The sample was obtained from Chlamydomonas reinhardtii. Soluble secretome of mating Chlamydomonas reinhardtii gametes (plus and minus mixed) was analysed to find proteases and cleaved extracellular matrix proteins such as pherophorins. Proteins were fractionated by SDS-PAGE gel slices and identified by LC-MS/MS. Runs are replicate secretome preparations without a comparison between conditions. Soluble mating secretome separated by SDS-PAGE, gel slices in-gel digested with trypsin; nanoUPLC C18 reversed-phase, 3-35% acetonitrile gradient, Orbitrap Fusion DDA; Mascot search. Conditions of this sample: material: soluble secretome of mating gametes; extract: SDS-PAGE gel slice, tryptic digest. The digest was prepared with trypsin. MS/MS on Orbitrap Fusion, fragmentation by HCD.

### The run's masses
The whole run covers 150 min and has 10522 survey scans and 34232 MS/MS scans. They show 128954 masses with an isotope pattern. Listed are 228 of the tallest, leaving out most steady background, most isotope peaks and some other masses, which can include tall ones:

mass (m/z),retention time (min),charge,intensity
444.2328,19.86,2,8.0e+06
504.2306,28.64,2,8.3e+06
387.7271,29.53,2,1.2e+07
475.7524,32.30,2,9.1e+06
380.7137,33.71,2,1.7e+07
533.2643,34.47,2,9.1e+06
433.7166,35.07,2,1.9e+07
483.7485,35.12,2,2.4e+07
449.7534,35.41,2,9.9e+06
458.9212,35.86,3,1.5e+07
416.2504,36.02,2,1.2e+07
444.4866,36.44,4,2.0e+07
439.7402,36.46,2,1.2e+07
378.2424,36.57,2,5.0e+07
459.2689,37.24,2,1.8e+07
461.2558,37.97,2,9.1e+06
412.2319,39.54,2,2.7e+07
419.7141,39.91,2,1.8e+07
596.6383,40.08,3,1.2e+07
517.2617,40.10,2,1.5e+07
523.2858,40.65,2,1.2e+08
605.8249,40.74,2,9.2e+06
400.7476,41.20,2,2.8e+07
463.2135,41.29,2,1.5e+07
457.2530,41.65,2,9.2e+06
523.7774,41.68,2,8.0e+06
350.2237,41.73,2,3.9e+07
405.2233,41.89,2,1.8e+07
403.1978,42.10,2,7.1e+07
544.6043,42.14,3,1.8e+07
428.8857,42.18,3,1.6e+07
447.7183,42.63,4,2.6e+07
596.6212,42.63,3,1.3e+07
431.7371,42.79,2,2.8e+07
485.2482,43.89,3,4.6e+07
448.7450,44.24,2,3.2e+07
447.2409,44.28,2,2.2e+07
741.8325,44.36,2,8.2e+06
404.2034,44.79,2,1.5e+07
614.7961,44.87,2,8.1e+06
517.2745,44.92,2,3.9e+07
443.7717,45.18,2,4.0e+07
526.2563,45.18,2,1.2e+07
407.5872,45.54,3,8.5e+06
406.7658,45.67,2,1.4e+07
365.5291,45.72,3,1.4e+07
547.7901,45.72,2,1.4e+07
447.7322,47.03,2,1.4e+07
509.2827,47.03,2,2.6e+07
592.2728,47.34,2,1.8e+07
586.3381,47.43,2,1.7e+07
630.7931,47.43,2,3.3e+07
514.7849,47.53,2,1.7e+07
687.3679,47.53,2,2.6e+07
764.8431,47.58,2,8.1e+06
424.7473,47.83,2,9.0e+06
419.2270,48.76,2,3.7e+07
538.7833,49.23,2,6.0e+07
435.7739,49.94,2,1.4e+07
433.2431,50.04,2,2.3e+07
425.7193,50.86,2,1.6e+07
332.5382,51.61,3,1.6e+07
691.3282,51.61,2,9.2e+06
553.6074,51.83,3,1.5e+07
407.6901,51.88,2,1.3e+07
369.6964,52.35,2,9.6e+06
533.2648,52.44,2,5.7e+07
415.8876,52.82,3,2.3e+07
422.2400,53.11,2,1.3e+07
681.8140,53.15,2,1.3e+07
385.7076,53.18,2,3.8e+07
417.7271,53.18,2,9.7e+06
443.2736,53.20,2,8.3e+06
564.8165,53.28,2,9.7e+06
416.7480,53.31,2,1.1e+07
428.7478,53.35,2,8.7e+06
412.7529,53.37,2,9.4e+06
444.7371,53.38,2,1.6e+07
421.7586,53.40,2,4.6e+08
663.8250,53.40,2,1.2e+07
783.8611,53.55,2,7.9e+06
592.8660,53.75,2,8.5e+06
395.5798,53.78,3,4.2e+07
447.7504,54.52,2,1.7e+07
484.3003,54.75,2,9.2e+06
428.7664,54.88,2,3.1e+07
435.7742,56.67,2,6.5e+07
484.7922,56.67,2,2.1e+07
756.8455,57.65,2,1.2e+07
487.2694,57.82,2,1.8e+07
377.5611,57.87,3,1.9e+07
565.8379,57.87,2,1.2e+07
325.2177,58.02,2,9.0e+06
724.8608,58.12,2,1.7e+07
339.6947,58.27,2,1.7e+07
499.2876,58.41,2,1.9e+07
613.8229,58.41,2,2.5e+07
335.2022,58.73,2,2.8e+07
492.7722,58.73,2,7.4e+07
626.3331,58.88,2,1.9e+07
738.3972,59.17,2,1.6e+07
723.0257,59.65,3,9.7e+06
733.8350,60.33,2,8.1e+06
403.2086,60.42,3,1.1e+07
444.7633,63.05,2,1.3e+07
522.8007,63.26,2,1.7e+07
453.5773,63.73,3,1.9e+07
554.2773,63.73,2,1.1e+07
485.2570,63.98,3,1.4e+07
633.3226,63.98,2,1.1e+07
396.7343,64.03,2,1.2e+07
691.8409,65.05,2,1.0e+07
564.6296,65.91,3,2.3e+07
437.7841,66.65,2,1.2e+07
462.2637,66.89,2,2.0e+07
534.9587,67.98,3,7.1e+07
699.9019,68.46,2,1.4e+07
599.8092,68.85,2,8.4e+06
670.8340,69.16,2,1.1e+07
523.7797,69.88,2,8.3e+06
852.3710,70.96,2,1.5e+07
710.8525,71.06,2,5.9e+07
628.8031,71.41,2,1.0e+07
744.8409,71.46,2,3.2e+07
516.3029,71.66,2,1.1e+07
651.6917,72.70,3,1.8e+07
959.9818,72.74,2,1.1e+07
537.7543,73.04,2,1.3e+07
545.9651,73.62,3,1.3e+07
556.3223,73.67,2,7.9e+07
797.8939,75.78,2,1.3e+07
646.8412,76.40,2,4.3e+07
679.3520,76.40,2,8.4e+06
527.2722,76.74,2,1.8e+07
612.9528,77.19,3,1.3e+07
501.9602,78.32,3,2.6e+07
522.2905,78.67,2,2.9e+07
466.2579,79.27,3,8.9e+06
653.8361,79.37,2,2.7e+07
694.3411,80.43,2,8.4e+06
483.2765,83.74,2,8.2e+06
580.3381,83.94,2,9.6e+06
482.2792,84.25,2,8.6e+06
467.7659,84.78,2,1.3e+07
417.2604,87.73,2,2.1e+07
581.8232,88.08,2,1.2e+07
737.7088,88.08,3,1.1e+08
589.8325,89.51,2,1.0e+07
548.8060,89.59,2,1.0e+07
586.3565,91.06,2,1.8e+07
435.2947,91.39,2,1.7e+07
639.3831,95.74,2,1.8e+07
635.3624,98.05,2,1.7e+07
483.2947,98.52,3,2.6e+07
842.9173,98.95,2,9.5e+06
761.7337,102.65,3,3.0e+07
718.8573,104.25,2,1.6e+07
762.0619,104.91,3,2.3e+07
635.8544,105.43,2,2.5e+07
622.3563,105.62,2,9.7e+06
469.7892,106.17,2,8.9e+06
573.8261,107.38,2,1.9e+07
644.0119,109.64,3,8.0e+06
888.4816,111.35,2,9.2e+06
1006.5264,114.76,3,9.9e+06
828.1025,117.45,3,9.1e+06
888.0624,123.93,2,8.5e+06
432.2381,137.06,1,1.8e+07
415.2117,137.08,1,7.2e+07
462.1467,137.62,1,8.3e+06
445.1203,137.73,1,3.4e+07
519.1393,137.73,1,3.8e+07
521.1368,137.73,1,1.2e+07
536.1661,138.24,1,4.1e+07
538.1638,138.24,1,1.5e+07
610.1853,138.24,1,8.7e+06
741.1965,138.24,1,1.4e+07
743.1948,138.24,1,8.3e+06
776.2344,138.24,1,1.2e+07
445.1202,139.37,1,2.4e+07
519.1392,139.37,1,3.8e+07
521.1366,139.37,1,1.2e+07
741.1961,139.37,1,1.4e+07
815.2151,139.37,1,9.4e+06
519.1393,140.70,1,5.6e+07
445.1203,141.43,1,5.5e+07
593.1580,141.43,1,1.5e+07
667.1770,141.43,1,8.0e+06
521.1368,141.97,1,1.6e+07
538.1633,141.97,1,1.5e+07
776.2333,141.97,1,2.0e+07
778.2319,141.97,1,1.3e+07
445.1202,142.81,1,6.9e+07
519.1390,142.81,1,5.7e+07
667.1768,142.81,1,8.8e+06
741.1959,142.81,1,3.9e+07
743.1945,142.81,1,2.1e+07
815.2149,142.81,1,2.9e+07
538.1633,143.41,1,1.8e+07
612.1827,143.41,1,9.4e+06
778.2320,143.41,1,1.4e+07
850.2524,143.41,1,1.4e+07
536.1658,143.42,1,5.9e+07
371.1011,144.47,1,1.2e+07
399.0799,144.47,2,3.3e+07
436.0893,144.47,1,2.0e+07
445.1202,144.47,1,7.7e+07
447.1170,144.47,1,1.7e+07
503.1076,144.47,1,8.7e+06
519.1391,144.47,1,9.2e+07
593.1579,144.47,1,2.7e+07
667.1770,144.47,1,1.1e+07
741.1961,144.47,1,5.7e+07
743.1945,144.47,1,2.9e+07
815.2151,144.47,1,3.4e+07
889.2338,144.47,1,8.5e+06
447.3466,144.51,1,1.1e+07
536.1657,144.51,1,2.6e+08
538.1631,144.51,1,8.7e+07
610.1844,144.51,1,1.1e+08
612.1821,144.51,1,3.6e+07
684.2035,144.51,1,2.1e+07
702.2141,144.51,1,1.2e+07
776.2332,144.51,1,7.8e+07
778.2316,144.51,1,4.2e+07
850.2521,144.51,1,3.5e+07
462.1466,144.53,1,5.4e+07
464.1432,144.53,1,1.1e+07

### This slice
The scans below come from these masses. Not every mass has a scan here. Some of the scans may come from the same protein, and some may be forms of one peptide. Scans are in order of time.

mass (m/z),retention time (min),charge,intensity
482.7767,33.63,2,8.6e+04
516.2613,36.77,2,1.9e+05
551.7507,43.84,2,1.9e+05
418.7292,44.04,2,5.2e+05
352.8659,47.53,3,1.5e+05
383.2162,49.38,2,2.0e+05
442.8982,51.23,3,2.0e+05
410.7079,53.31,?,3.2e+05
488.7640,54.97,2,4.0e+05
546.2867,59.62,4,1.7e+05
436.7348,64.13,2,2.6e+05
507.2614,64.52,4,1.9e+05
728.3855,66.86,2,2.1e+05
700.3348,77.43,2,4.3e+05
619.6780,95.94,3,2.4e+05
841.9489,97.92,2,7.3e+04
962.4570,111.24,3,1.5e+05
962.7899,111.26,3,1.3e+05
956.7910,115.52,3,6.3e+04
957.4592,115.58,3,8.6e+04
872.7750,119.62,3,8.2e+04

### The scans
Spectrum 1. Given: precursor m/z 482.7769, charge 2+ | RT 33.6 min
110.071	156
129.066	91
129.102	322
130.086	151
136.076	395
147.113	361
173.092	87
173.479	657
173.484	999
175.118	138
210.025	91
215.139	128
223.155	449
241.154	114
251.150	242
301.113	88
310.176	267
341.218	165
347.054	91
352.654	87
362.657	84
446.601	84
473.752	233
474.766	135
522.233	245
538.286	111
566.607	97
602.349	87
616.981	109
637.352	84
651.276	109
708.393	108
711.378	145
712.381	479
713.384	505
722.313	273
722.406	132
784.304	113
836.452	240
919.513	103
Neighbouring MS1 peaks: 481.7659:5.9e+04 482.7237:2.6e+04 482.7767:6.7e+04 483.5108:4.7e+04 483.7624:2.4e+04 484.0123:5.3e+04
Identified fragments: 147.113 -> y_1, 310.176 -> y_2, 722.406 -> y_6, 836.452 -> y_7, 129.102 -> y_1-H2O, 130.086 -> y_1-NH3, 136.076 -> imm. Y
Ranked matches:
- KNGELLYK (98%)

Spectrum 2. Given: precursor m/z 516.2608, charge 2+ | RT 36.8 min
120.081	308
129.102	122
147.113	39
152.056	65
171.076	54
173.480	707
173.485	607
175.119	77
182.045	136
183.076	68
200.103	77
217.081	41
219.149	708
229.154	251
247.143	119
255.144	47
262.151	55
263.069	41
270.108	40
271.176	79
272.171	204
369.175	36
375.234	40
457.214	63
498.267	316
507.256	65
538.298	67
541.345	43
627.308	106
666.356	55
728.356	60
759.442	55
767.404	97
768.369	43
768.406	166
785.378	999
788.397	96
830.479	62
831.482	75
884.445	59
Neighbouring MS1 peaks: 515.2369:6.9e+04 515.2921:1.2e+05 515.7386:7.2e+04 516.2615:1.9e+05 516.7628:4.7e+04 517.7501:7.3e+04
Identified fragments: 175.119 -> y_1, 272.171 -> y_2, 498.267 -> y_4, 627.308 -> y_5, 728.356 -> y_6, 785.378 -> y_7, 884.445 -> y_8, 247.143 -> b_2, 255.144 -> y_2-NH3, 219.149 -> a_2, 507.256 -> prec-H2O++, 120.081 -> imm. F
Ranked matches:
- FVGTEPEPR (99%)

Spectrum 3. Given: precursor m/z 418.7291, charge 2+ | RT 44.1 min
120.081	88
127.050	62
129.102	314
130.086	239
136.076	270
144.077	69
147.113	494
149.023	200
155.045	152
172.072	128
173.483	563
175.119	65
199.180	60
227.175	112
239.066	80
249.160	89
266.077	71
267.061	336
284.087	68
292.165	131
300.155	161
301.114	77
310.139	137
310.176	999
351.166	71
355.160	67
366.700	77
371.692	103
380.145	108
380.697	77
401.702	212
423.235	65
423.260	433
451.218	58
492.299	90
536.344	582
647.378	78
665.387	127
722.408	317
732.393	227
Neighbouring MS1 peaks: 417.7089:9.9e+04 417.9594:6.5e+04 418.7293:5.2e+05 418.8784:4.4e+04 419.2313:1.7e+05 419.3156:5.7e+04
Against scan 1, the neutral mass is about 128.10 Da lighter. Shared peaks include that scan's y_1, y_2 and y_6.
Identified fragments: 147.113 -> y_1, 310.176 -> y_2, 423.260 -> y_3, 536.344 -> y_4, 665.387 -> y_5, 722.408 -> y_6, 172.072 -> b_2, 301.114 -> b_3, 129.102 -> y_1-H2O, 130.086 -> y_1-NH3, 292.165 -> y_2-H2O, 647.378 -> y_5-H2O, 155.045 -> b_2-NH3, 284.087 -> b_3-NH3, 144.077 -> a_2, 199.180 -> internal LL-CO, 227.175 -> internal LL, 300.155 -> internal GEL, 136.076 -> imm. Y
Ranked matches:
- NGELLYK (99%)

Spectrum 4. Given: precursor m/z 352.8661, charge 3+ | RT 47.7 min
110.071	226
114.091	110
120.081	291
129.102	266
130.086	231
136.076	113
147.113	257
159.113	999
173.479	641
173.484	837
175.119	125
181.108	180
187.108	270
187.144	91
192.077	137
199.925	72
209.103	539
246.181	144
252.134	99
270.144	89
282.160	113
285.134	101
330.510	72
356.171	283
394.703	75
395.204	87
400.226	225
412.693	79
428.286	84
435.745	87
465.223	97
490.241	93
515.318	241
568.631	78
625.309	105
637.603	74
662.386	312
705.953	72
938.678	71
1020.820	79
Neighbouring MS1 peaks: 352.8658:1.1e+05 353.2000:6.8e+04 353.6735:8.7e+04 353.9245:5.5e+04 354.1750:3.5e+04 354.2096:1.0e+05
Identified fragments: 147.113 -> y_1, 246.181 -> y_2, 159.113 -> y_3++, 515.318 -> y_5, 662.386 -> y_6, 400.226 -> y_7++, 435.745 -> y_8++, 187.108 -> b_2, 395.204 -> b_4, 129.102 -> y_1-H2O, 130.086 -> y_1-NH3, 181.108 -> internal AH-CO, 209.103 -> internal AH, 252.134 -> internal PTA-H2O, 270.144 -> internal PTA, 285.134 -> internal HF, 356.171 -> internal AHF, 110.071 -> imm. H, 120.081 -> imm. F
Ranked matches:
- SVAHFPTAVK (99%)

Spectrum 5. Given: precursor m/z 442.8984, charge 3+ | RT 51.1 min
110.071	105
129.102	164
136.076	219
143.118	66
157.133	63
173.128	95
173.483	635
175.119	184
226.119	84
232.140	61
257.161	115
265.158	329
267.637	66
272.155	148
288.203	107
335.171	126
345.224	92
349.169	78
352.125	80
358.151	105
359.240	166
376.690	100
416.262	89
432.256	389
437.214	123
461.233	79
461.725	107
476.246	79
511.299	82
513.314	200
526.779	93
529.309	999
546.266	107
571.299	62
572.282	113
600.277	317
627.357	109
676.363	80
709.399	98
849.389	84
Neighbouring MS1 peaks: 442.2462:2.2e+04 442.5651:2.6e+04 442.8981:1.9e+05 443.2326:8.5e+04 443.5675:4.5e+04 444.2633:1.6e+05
Identified fragments: 175.119 -> y_1, 232.140 -> y_2, 345.224 -> y_3, 432.256 -> y_4, 529.309 -> y_5, 265.158 -> y_5++, 437.214 -> b_4, 600.277 -> b_5, 349.169 -> b_6++, 511.299 -> y_5-H2O, 709.399 -> y_7-H2O, 572.282 -> a_5, 358.151 -> internal HGY, 110.071 -> imm. H, 136.076 -> imm. Y
Ranked matches:
- IEHGYPTPSLGR (99%)

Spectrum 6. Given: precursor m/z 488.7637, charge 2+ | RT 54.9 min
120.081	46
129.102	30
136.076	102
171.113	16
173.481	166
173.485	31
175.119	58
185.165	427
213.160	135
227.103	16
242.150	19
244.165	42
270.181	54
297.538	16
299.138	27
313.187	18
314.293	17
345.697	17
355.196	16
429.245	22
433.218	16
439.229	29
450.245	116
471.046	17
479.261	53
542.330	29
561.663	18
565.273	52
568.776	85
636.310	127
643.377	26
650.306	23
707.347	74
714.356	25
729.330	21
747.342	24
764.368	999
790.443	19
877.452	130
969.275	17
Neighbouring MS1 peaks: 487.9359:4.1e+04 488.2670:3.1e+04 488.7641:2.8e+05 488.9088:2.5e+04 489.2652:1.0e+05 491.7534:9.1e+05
Identified fragments: 175.119 -> y_1, 450.245 -> y_3, 565.273 -> y_4, 636.310 -> y_5, 707.347 -> y_6, 764.368 -> y_7, 877.452 -> y_8, 439.229 -> y_8++, 213.160 -> b_2, 270.181 -> b_3, 433.218 -> y_3-NH3, 747.342 -> y_7-NH3, 185.165 -> a_2, 171.113 -> internal LG, 242.150 -> internal LGA, 313.187 -> internal LGAA, 120.081 -> imm. F
Ranked matches:
- VLGAADFQR (99%)

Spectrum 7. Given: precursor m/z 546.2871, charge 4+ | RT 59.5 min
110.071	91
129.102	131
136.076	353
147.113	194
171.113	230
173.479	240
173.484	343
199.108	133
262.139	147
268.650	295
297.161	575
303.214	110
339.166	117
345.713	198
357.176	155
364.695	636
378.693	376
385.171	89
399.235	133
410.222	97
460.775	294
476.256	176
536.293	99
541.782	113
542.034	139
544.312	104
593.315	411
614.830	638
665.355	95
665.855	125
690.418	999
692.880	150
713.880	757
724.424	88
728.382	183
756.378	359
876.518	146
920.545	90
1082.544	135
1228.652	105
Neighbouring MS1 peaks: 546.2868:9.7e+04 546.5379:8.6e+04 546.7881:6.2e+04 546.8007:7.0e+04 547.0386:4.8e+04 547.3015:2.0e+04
Identified fragments: 147.113 -> y_1, 262.139 -> y_2, 1228.652 -> y_11, 614.830 -> y_11++, 410.222 -> y_11+++, 665.355 -> y_12++, 713.880 -> y_13++, 476.256 -> y_13+++, 399.235 -> b_3, 536.293 -> b_4, 268.650 -> b_4++, 593.315 -> b_5, 297.161 -> b_5++, 756.378 -> b_6, 378.693 -> b_6++, 129.102 -> y_1-H2O, 728.382 -> a_6, 541.782 -> prec-H2O++++, 542.034 -> prec-NH3++++, 171.113 -> internal LG, 199.108 -> internal PT, 110.071 -> imm. H, 136.076 -> imm. Y, 665.855 -> y_12++ isotope
Ranked matches:
- RIEHGYPTPSLGRDEVLDK (90%)

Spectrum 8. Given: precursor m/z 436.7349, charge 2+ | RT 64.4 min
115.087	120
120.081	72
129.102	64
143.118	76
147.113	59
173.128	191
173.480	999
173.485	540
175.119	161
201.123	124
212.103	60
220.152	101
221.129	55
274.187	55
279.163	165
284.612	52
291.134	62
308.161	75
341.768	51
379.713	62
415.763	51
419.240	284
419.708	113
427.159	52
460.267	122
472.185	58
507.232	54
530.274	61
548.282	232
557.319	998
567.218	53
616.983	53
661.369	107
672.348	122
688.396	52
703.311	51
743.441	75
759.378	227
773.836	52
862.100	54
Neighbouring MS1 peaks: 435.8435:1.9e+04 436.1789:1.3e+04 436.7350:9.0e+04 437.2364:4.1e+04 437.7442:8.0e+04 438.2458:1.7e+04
Identified fragments: 175.119 -> y_1, 274.187 -> y_2, 460.267 -> y_3, 557.319 -> y_4, 279.163 -> y_4++, 672.348 -> y_5, 759.378 -> y_6, 201.123 -> b_2, 173.128 -> a_2
Ranked matches:
- LSDPWVR (99%)

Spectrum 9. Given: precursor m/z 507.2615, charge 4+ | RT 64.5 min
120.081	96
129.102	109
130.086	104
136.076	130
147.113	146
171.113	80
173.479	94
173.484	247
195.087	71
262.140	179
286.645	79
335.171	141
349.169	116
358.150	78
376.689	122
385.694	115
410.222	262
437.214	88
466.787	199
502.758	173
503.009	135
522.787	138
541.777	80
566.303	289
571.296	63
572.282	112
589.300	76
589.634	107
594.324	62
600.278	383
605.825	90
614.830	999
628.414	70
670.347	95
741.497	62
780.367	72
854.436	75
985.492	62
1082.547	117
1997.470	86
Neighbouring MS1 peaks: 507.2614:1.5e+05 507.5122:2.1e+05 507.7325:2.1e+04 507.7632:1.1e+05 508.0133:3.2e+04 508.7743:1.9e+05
Against scan 7, this peptide measures about 156.10 Da lighter. Shared peaks include that scan's y_1, y_2, y_11++ and y_11+++. Shifted by that mass: scan 7's b_5 to 437.214 (b_4 here), b_6 to 600.278 (b_5 here).
Identified fragments: 147.113 -> y_1, 262.140 -> y_2, 522.787 -> y_9++, 566.303 -> y_10++, 614.830 -> y_11++, 410.222 -> y_11+++, 437.214 -> b_4, 600.278 -> b_5, 349.169 -> b_6++, 129.102 -> y_1-H2O, 130.086 -> y_1-NH3, 605.825 -> y_11-H2O++, 780.367 -> b_7-H2O, 572.282 -> a_5, 502.758 -> prec-H2O++++, 503.009 -> prec-NH3++++, 171.113 -> internal LG, 195.087 -> internal HG, 358.150 -> internal HGY, 136.076 -> imm. Y
Ranked matches:
- IEHGYPTPSLGRDEVLDK (90%)

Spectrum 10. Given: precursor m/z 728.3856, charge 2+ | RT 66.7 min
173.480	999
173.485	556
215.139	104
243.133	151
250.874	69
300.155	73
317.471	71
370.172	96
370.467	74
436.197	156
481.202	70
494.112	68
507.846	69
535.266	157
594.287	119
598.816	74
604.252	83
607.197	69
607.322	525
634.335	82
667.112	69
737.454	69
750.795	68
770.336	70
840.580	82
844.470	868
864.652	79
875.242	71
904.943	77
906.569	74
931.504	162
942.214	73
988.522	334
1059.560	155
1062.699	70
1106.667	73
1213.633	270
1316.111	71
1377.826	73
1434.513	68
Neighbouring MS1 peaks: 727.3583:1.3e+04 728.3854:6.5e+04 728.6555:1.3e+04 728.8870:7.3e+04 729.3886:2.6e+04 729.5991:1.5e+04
Identified fragments: 436.197 -> y_3, 535.266 -> y_4, 634.335 -> y_5, 844.470 -> y_7, 931.504 -> y_8, 988.522 -> y_9, 1059.560 -> y_10, 1213.633 -> y_12, 607.322 -> y_12++, 243.133 -> b_2, 300.155 -> b_3, 594.287 -> b_7-H2O, 215.139 -> a_2
Ranked matches:
- IEGPAGSPIVVC[Carbamidomethyl]TR (99%)

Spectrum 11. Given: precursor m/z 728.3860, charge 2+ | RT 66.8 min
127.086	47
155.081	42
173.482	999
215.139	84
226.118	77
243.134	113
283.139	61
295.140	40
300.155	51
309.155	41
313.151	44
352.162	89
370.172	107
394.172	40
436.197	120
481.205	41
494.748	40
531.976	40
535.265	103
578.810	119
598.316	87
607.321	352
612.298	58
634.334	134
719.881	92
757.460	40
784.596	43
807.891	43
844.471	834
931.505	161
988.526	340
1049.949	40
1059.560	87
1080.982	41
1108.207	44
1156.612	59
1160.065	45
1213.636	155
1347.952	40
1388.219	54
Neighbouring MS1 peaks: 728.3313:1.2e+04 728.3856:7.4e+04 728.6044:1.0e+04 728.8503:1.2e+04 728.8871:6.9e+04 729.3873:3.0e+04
The same precursor as scan 10 and at about the same time. The peaks in common include that scan's y_4, y_5, y_7, y_8, y_9, y_10, y_12 and y_12++.
Identified fragments: 436.197 -> y_3, 535.265 -> y_4, 634.334 -> y_5, 844.471 -> y_7, 931.505 -> y_8, 988.526 -> y_9, 1059.560 -> y_10, 1156.612 -> y_11, 578.810 -> y_11++, 1213.636 -> y_12, 607.321 -> y_12++, 243.134 -> b_2, 300.155 -> b_3, 612.298 -> b_7, 598.316 -> y_12-H2O++, 215.139 -> a_2, 127.086 -> internal GP-CO, 155.081 -> internal GP, 226.118 -> internal GPA, 283.139 -> internal GPAG, 313.151 -> internal PAGS
Ranked matches:
- IEGPAGSPIVVC[Carbamidomethyl]TR (99%)

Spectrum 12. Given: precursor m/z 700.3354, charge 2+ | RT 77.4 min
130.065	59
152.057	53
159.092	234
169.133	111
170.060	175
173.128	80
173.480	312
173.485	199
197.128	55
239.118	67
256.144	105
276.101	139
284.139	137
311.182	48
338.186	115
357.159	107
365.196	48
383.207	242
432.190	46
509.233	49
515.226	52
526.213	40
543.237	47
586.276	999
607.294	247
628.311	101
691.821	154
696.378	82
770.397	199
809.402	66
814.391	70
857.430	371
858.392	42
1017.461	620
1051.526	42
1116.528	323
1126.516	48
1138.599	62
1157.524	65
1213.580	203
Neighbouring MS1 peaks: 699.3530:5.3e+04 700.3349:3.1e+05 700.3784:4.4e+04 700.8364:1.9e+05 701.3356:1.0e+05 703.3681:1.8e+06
Identified fragments: 276.101 -> y_2, 586.276 -> y_5, 770.397 -> y_7, 857.430 -> y_8, 1017.461 -> y_9, 509.233 -> y_9++, 1116.528 -> y_10, 1213.580 -> y_11, 607.294 -> y_11++, 284.139 -> b_2, 383.207 -> b_3, 543.237 -> b_4, 814.391 -> b_7, 365.196 -> b_3-H2O, 256.144 -> a_2, 691.821 -> prec-NH3++, 169.133 -> internal PV-CO, 197.128 -> internal PV, 311.182 -> internal PGR, 357.159 -> internal PVC[Carbamidomethyl], 432.190 -> internal C[Carbamidomethyl]SAL, 515.226 -> internal PVC[Carbamidomethyl]SA, 628.311 -> internal PVC[Carbamidomethyl]SAL, 159.092 -> imm. W
Ranked matches:
- WPVC[Carbamidomethyl]SALPGRPC[Carbamidomethyl] (99%)

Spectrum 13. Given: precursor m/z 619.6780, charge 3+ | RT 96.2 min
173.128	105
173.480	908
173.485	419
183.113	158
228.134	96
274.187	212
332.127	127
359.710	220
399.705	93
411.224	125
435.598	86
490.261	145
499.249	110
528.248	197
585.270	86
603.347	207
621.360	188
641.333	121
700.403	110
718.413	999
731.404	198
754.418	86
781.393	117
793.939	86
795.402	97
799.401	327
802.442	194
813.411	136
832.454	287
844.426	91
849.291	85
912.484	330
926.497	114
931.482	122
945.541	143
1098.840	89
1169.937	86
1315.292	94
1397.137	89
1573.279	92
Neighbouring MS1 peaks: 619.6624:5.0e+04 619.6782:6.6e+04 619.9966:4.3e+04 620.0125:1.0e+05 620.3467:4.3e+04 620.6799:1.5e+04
Identified fragments: 411.224 -> y_3, 621.360 -> y_5, 718.413 -> y_6, 359.710 -> y_6++, 832.454 -> y_7, 945.541 -> y_8, 799.401 -> b_8, 912.484 -> b_9, 603.347 -> y_5-H2O, 700.403 -> y_6-H2O, 183.113 -> b_2-H2O, 585.270 -> b_6-H2O, 781.393 -> b_8-H2O, 173.128 -> a_2, 228.134 -> internal LN, 332.127 -> internal PM[Oxidation]S, 528.248 -> internal PM[Oxidation]SPV, 641.333 -> internal PM[Oxidation]SPVL
Ranked matches:
- VTAPM[Oxidation]SPVLLNPPLTYK (90%)

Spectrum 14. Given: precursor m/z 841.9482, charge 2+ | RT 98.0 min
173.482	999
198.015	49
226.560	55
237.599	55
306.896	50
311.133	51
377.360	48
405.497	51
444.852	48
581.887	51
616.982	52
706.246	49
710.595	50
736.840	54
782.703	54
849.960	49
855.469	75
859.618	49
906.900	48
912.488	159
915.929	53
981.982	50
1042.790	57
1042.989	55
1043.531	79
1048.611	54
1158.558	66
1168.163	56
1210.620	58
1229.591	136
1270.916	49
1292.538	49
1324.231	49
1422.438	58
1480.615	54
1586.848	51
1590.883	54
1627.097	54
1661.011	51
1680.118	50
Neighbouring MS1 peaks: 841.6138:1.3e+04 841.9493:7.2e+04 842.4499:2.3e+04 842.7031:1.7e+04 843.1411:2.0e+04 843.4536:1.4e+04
Identified fragments: 855.469 -> y_9, 912.488 -> y_10, 1043.531 -> y_11, 1158.558 -> y_12, 1229.591 -> y_13
Ranked matches:
- VGLALADMGPGGDVVVGR (90%)

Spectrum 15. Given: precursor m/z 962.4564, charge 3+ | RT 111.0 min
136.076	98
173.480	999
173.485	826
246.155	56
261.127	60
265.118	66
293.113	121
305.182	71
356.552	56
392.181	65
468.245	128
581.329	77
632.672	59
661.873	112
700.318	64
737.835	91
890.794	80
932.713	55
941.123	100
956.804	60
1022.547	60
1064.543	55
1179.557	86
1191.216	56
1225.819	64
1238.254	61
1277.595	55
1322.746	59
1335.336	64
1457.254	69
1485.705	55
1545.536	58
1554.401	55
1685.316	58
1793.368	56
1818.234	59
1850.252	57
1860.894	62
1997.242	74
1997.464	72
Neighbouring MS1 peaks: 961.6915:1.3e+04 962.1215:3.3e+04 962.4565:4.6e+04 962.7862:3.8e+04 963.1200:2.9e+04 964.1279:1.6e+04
Identified fragments: 305.182 -> y_3, 468.245 -> y_4, 581.329 -> y_5, 1022.547 -> y_9, 293.113 -> b_2, 392.181 -> b_3, 737.835 -> b_13++, 700.318 -> b_12-H2O++, 265.118 -> a_2, 136.076 -> imm. Y
Ranked matches:
- YEVANQDHSLM[Oxidation]LGVEC[Carbamidomethyl]VDNILYGTK at M+1 (90%)

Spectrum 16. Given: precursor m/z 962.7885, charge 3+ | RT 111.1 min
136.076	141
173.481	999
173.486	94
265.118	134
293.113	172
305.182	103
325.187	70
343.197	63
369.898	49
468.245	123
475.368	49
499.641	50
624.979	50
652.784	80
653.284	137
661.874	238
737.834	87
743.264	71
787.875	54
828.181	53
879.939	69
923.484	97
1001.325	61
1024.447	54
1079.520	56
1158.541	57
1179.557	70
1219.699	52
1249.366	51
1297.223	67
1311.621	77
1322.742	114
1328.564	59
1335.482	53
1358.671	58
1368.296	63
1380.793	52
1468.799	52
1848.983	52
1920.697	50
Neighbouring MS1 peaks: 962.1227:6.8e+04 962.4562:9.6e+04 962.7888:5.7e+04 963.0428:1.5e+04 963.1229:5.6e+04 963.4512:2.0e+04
Identified fragments: 305.182 -> y_3, 468.245 -> y_4, 923.484 -> y_8, 1311.621 -> y_11, 293.113 -> b_2, 652.784 -> b_11++, 737.834 -> b_13++, 265.118 -> a_2, 136.076 -> imm. Y, 653.284 -> b_11++ isotope
Ranked matches:
- YEVANQDHSLM[Oxidation]LGVEC[Carbamidomethyl]VDNILYGTK at M+2 (90%)

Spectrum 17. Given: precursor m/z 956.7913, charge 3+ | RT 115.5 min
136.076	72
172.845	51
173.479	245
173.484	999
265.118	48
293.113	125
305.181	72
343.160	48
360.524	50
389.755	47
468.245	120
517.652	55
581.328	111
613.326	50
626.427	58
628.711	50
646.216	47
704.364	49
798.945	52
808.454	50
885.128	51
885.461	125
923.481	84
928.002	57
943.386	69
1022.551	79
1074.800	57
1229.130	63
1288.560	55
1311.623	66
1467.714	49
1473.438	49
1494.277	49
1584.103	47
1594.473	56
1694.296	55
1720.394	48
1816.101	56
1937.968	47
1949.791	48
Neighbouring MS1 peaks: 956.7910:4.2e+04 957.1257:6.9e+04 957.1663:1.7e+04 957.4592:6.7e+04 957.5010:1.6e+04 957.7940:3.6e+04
Identified fragments: 305.181 -> y_3, 468.245 -> y_4, 581.328 -> y_5, 808.454 -> y_7, 923.481 -> y_8, 1022.551 -> y_9, 1311.623 -> y_11, 1467.714 -> y_13, 293.113 -> b_2, 1288.560 -> b_11, 265.118 -> a_2, 343.160 -> internal DNI, 136.076 -> imm. Y
Ranked matches:
- YEVANQDHSLMLGVEC[Carbamidomethyl]VDNILYGTK (90%)

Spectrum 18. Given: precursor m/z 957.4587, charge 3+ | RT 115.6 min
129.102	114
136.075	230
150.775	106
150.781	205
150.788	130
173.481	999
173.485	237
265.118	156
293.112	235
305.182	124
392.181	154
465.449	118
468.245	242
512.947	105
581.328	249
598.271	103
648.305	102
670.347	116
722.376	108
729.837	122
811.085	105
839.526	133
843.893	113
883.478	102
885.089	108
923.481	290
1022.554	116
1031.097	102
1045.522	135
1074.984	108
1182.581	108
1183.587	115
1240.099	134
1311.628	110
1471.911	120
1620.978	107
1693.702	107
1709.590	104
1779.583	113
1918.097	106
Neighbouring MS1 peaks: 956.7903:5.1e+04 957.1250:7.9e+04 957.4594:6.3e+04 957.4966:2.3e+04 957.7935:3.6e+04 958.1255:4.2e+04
Identified fragments: 305.182 -> y_3, 468.245 -> y_4, 581.328 -> y_5, 923.481 -> y_8, 1022.554 -> y_9, 1182.581 -> y_10, 1311.628 -> y_11, 293.112 -> b_2, 392.181 -> b_3, 729.837 -> b_13++, 843.893 -> b_15++, 129.102 -> y_1-H2O, 265.118 -> a_2, 136.075 -> imm. Y, 1183.587 -> y_10 isotope
Ranked matches:
- YEVANQDHSLMLGVEC[Carbamidomethyl]VDNILYGTK at M+2 (90%)

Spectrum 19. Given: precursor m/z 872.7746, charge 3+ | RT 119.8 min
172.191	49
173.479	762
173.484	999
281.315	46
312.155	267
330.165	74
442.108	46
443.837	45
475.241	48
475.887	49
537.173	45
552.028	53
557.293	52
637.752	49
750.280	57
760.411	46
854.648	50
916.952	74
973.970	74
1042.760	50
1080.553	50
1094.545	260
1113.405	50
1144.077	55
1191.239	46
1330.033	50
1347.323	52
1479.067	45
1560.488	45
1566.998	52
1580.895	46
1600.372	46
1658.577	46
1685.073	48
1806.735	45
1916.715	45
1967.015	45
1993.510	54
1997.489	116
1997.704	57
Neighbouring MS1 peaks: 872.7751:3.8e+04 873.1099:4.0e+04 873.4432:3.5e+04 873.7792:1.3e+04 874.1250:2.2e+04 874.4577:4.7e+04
Identified fragments: 475.241 -> y_3, 760.411 -> y_6, 916.952 -> y_16++, 973.970 -> y_17++, 1094.545 -> y_20++, 1144.077 -> y_21++, 330.165 -> b_3, 557.293 -> b_6, 312.155 -> b_3-H2O
Ranked matches:
- DTLVGAINTQLMQAGDEVVSVYHR (90%)

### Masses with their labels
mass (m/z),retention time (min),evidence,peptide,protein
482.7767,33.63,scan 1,KNGELLYK,EZY10
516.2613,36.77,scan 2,FVGTEPEPR,Sulfurtransferase (A0A2K3D1J4)
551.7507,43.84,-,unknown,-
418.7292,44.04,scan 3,NGELLYK,EZY10
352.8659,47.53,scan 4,SVAHFPTAVK,Ketopantoate reductase N-terminal domain-containing protein (A0A2K3DA63)
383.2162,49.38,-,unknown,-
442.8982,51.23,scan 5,IEHGYPTPSLGR,EZY10
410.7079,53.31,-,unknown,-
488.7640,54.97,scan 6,VLGAADFQR,Ketopantoate reductase N-terminal domain-containing protein (A0A2K3DA63)
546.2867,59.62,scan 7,RIEHGYPTPSLGRDEVLDK,EZY10
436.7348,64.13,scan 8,LSDPWVR,Sulfurtransferase (A0A2K3D1J4)
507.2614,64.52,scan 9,IEHGYPTPSLGRDEVLDK,EZY10
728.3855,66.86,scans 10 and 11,IEGPAGSPIVVC[Carbamidomethyl]TR,Ketopantoate reductase N-terminal domain-containing protein (A0A2K3DA63)
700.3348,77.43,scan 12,WPVC[Carbamidomethyl]SALPGRPC[Carbamidomethyl],CHRD domain-containing protein (A0A2K3D4Y5)
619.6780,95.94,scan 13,VTAPM[Oxidation]SPVLLNPPLTYK,CHRD domain-containing protein (A0A2K3D4Y5)
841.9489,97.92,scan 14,VGLALADMGPGGDVVVGR,Ketopantoate reductase N-terminal domain-containing protein (A0A2K3DA63)
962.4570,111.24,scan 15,YEVANQDHSLM[Oxidation]LGVEC[Carbamidomethyl]VDNILYGTK at M+1,EZY10
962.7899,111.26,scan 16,YEVANQDHSLM[Oxidation]LGVEC[Carbamidomethyl]VDNILYGTK at M+2,EZY10
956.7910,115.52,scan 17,YEVANQDHSLMLGVEC[Carbamidomethyl]VDNILYGTK,EZY10
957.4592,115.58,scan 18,YEVANQDHSLMLGVEC[Carbamidomethyl]VDNILYGTK at M+2,EZY10
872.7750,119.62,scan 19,DTLVGAINTQLMQAGDEVVSVYHR,EZY10

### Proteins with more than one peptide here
- Scans 1, 3, 5, 7, 9, 15, 16, 17, 18 and 19: 7 peptides of Adrenodoxin reductase (EZY10, A2PZC1). These scans cover residues 394-436, 457-481 and 495-502 of its 504 residues.
- Scans 2 and 8: 2 peptides of Sulfurtransferase (CHLRE_13g607050v5, A0A2K3D1J4). These scans cover residues 56-62 and 238-246 of its 342 residues.
- Scans 4, 6, 10, 11 and 14: 4 peptides of Ketopantoate reductase N-terminal domain-containing protein (CHLRE_10g435850v5, A0A2K3DA63). These scans cover residues 19-36, 40-53, 144-152 and 219-228 of its 266 residues.
- Scans 12 and 13: 2 peptides of CHRD domain-containing protein (CHLRE_12g533100v5, A0A2K3D4Y5). These scans cover residues 109-125 and 185-196 of its 196 residues.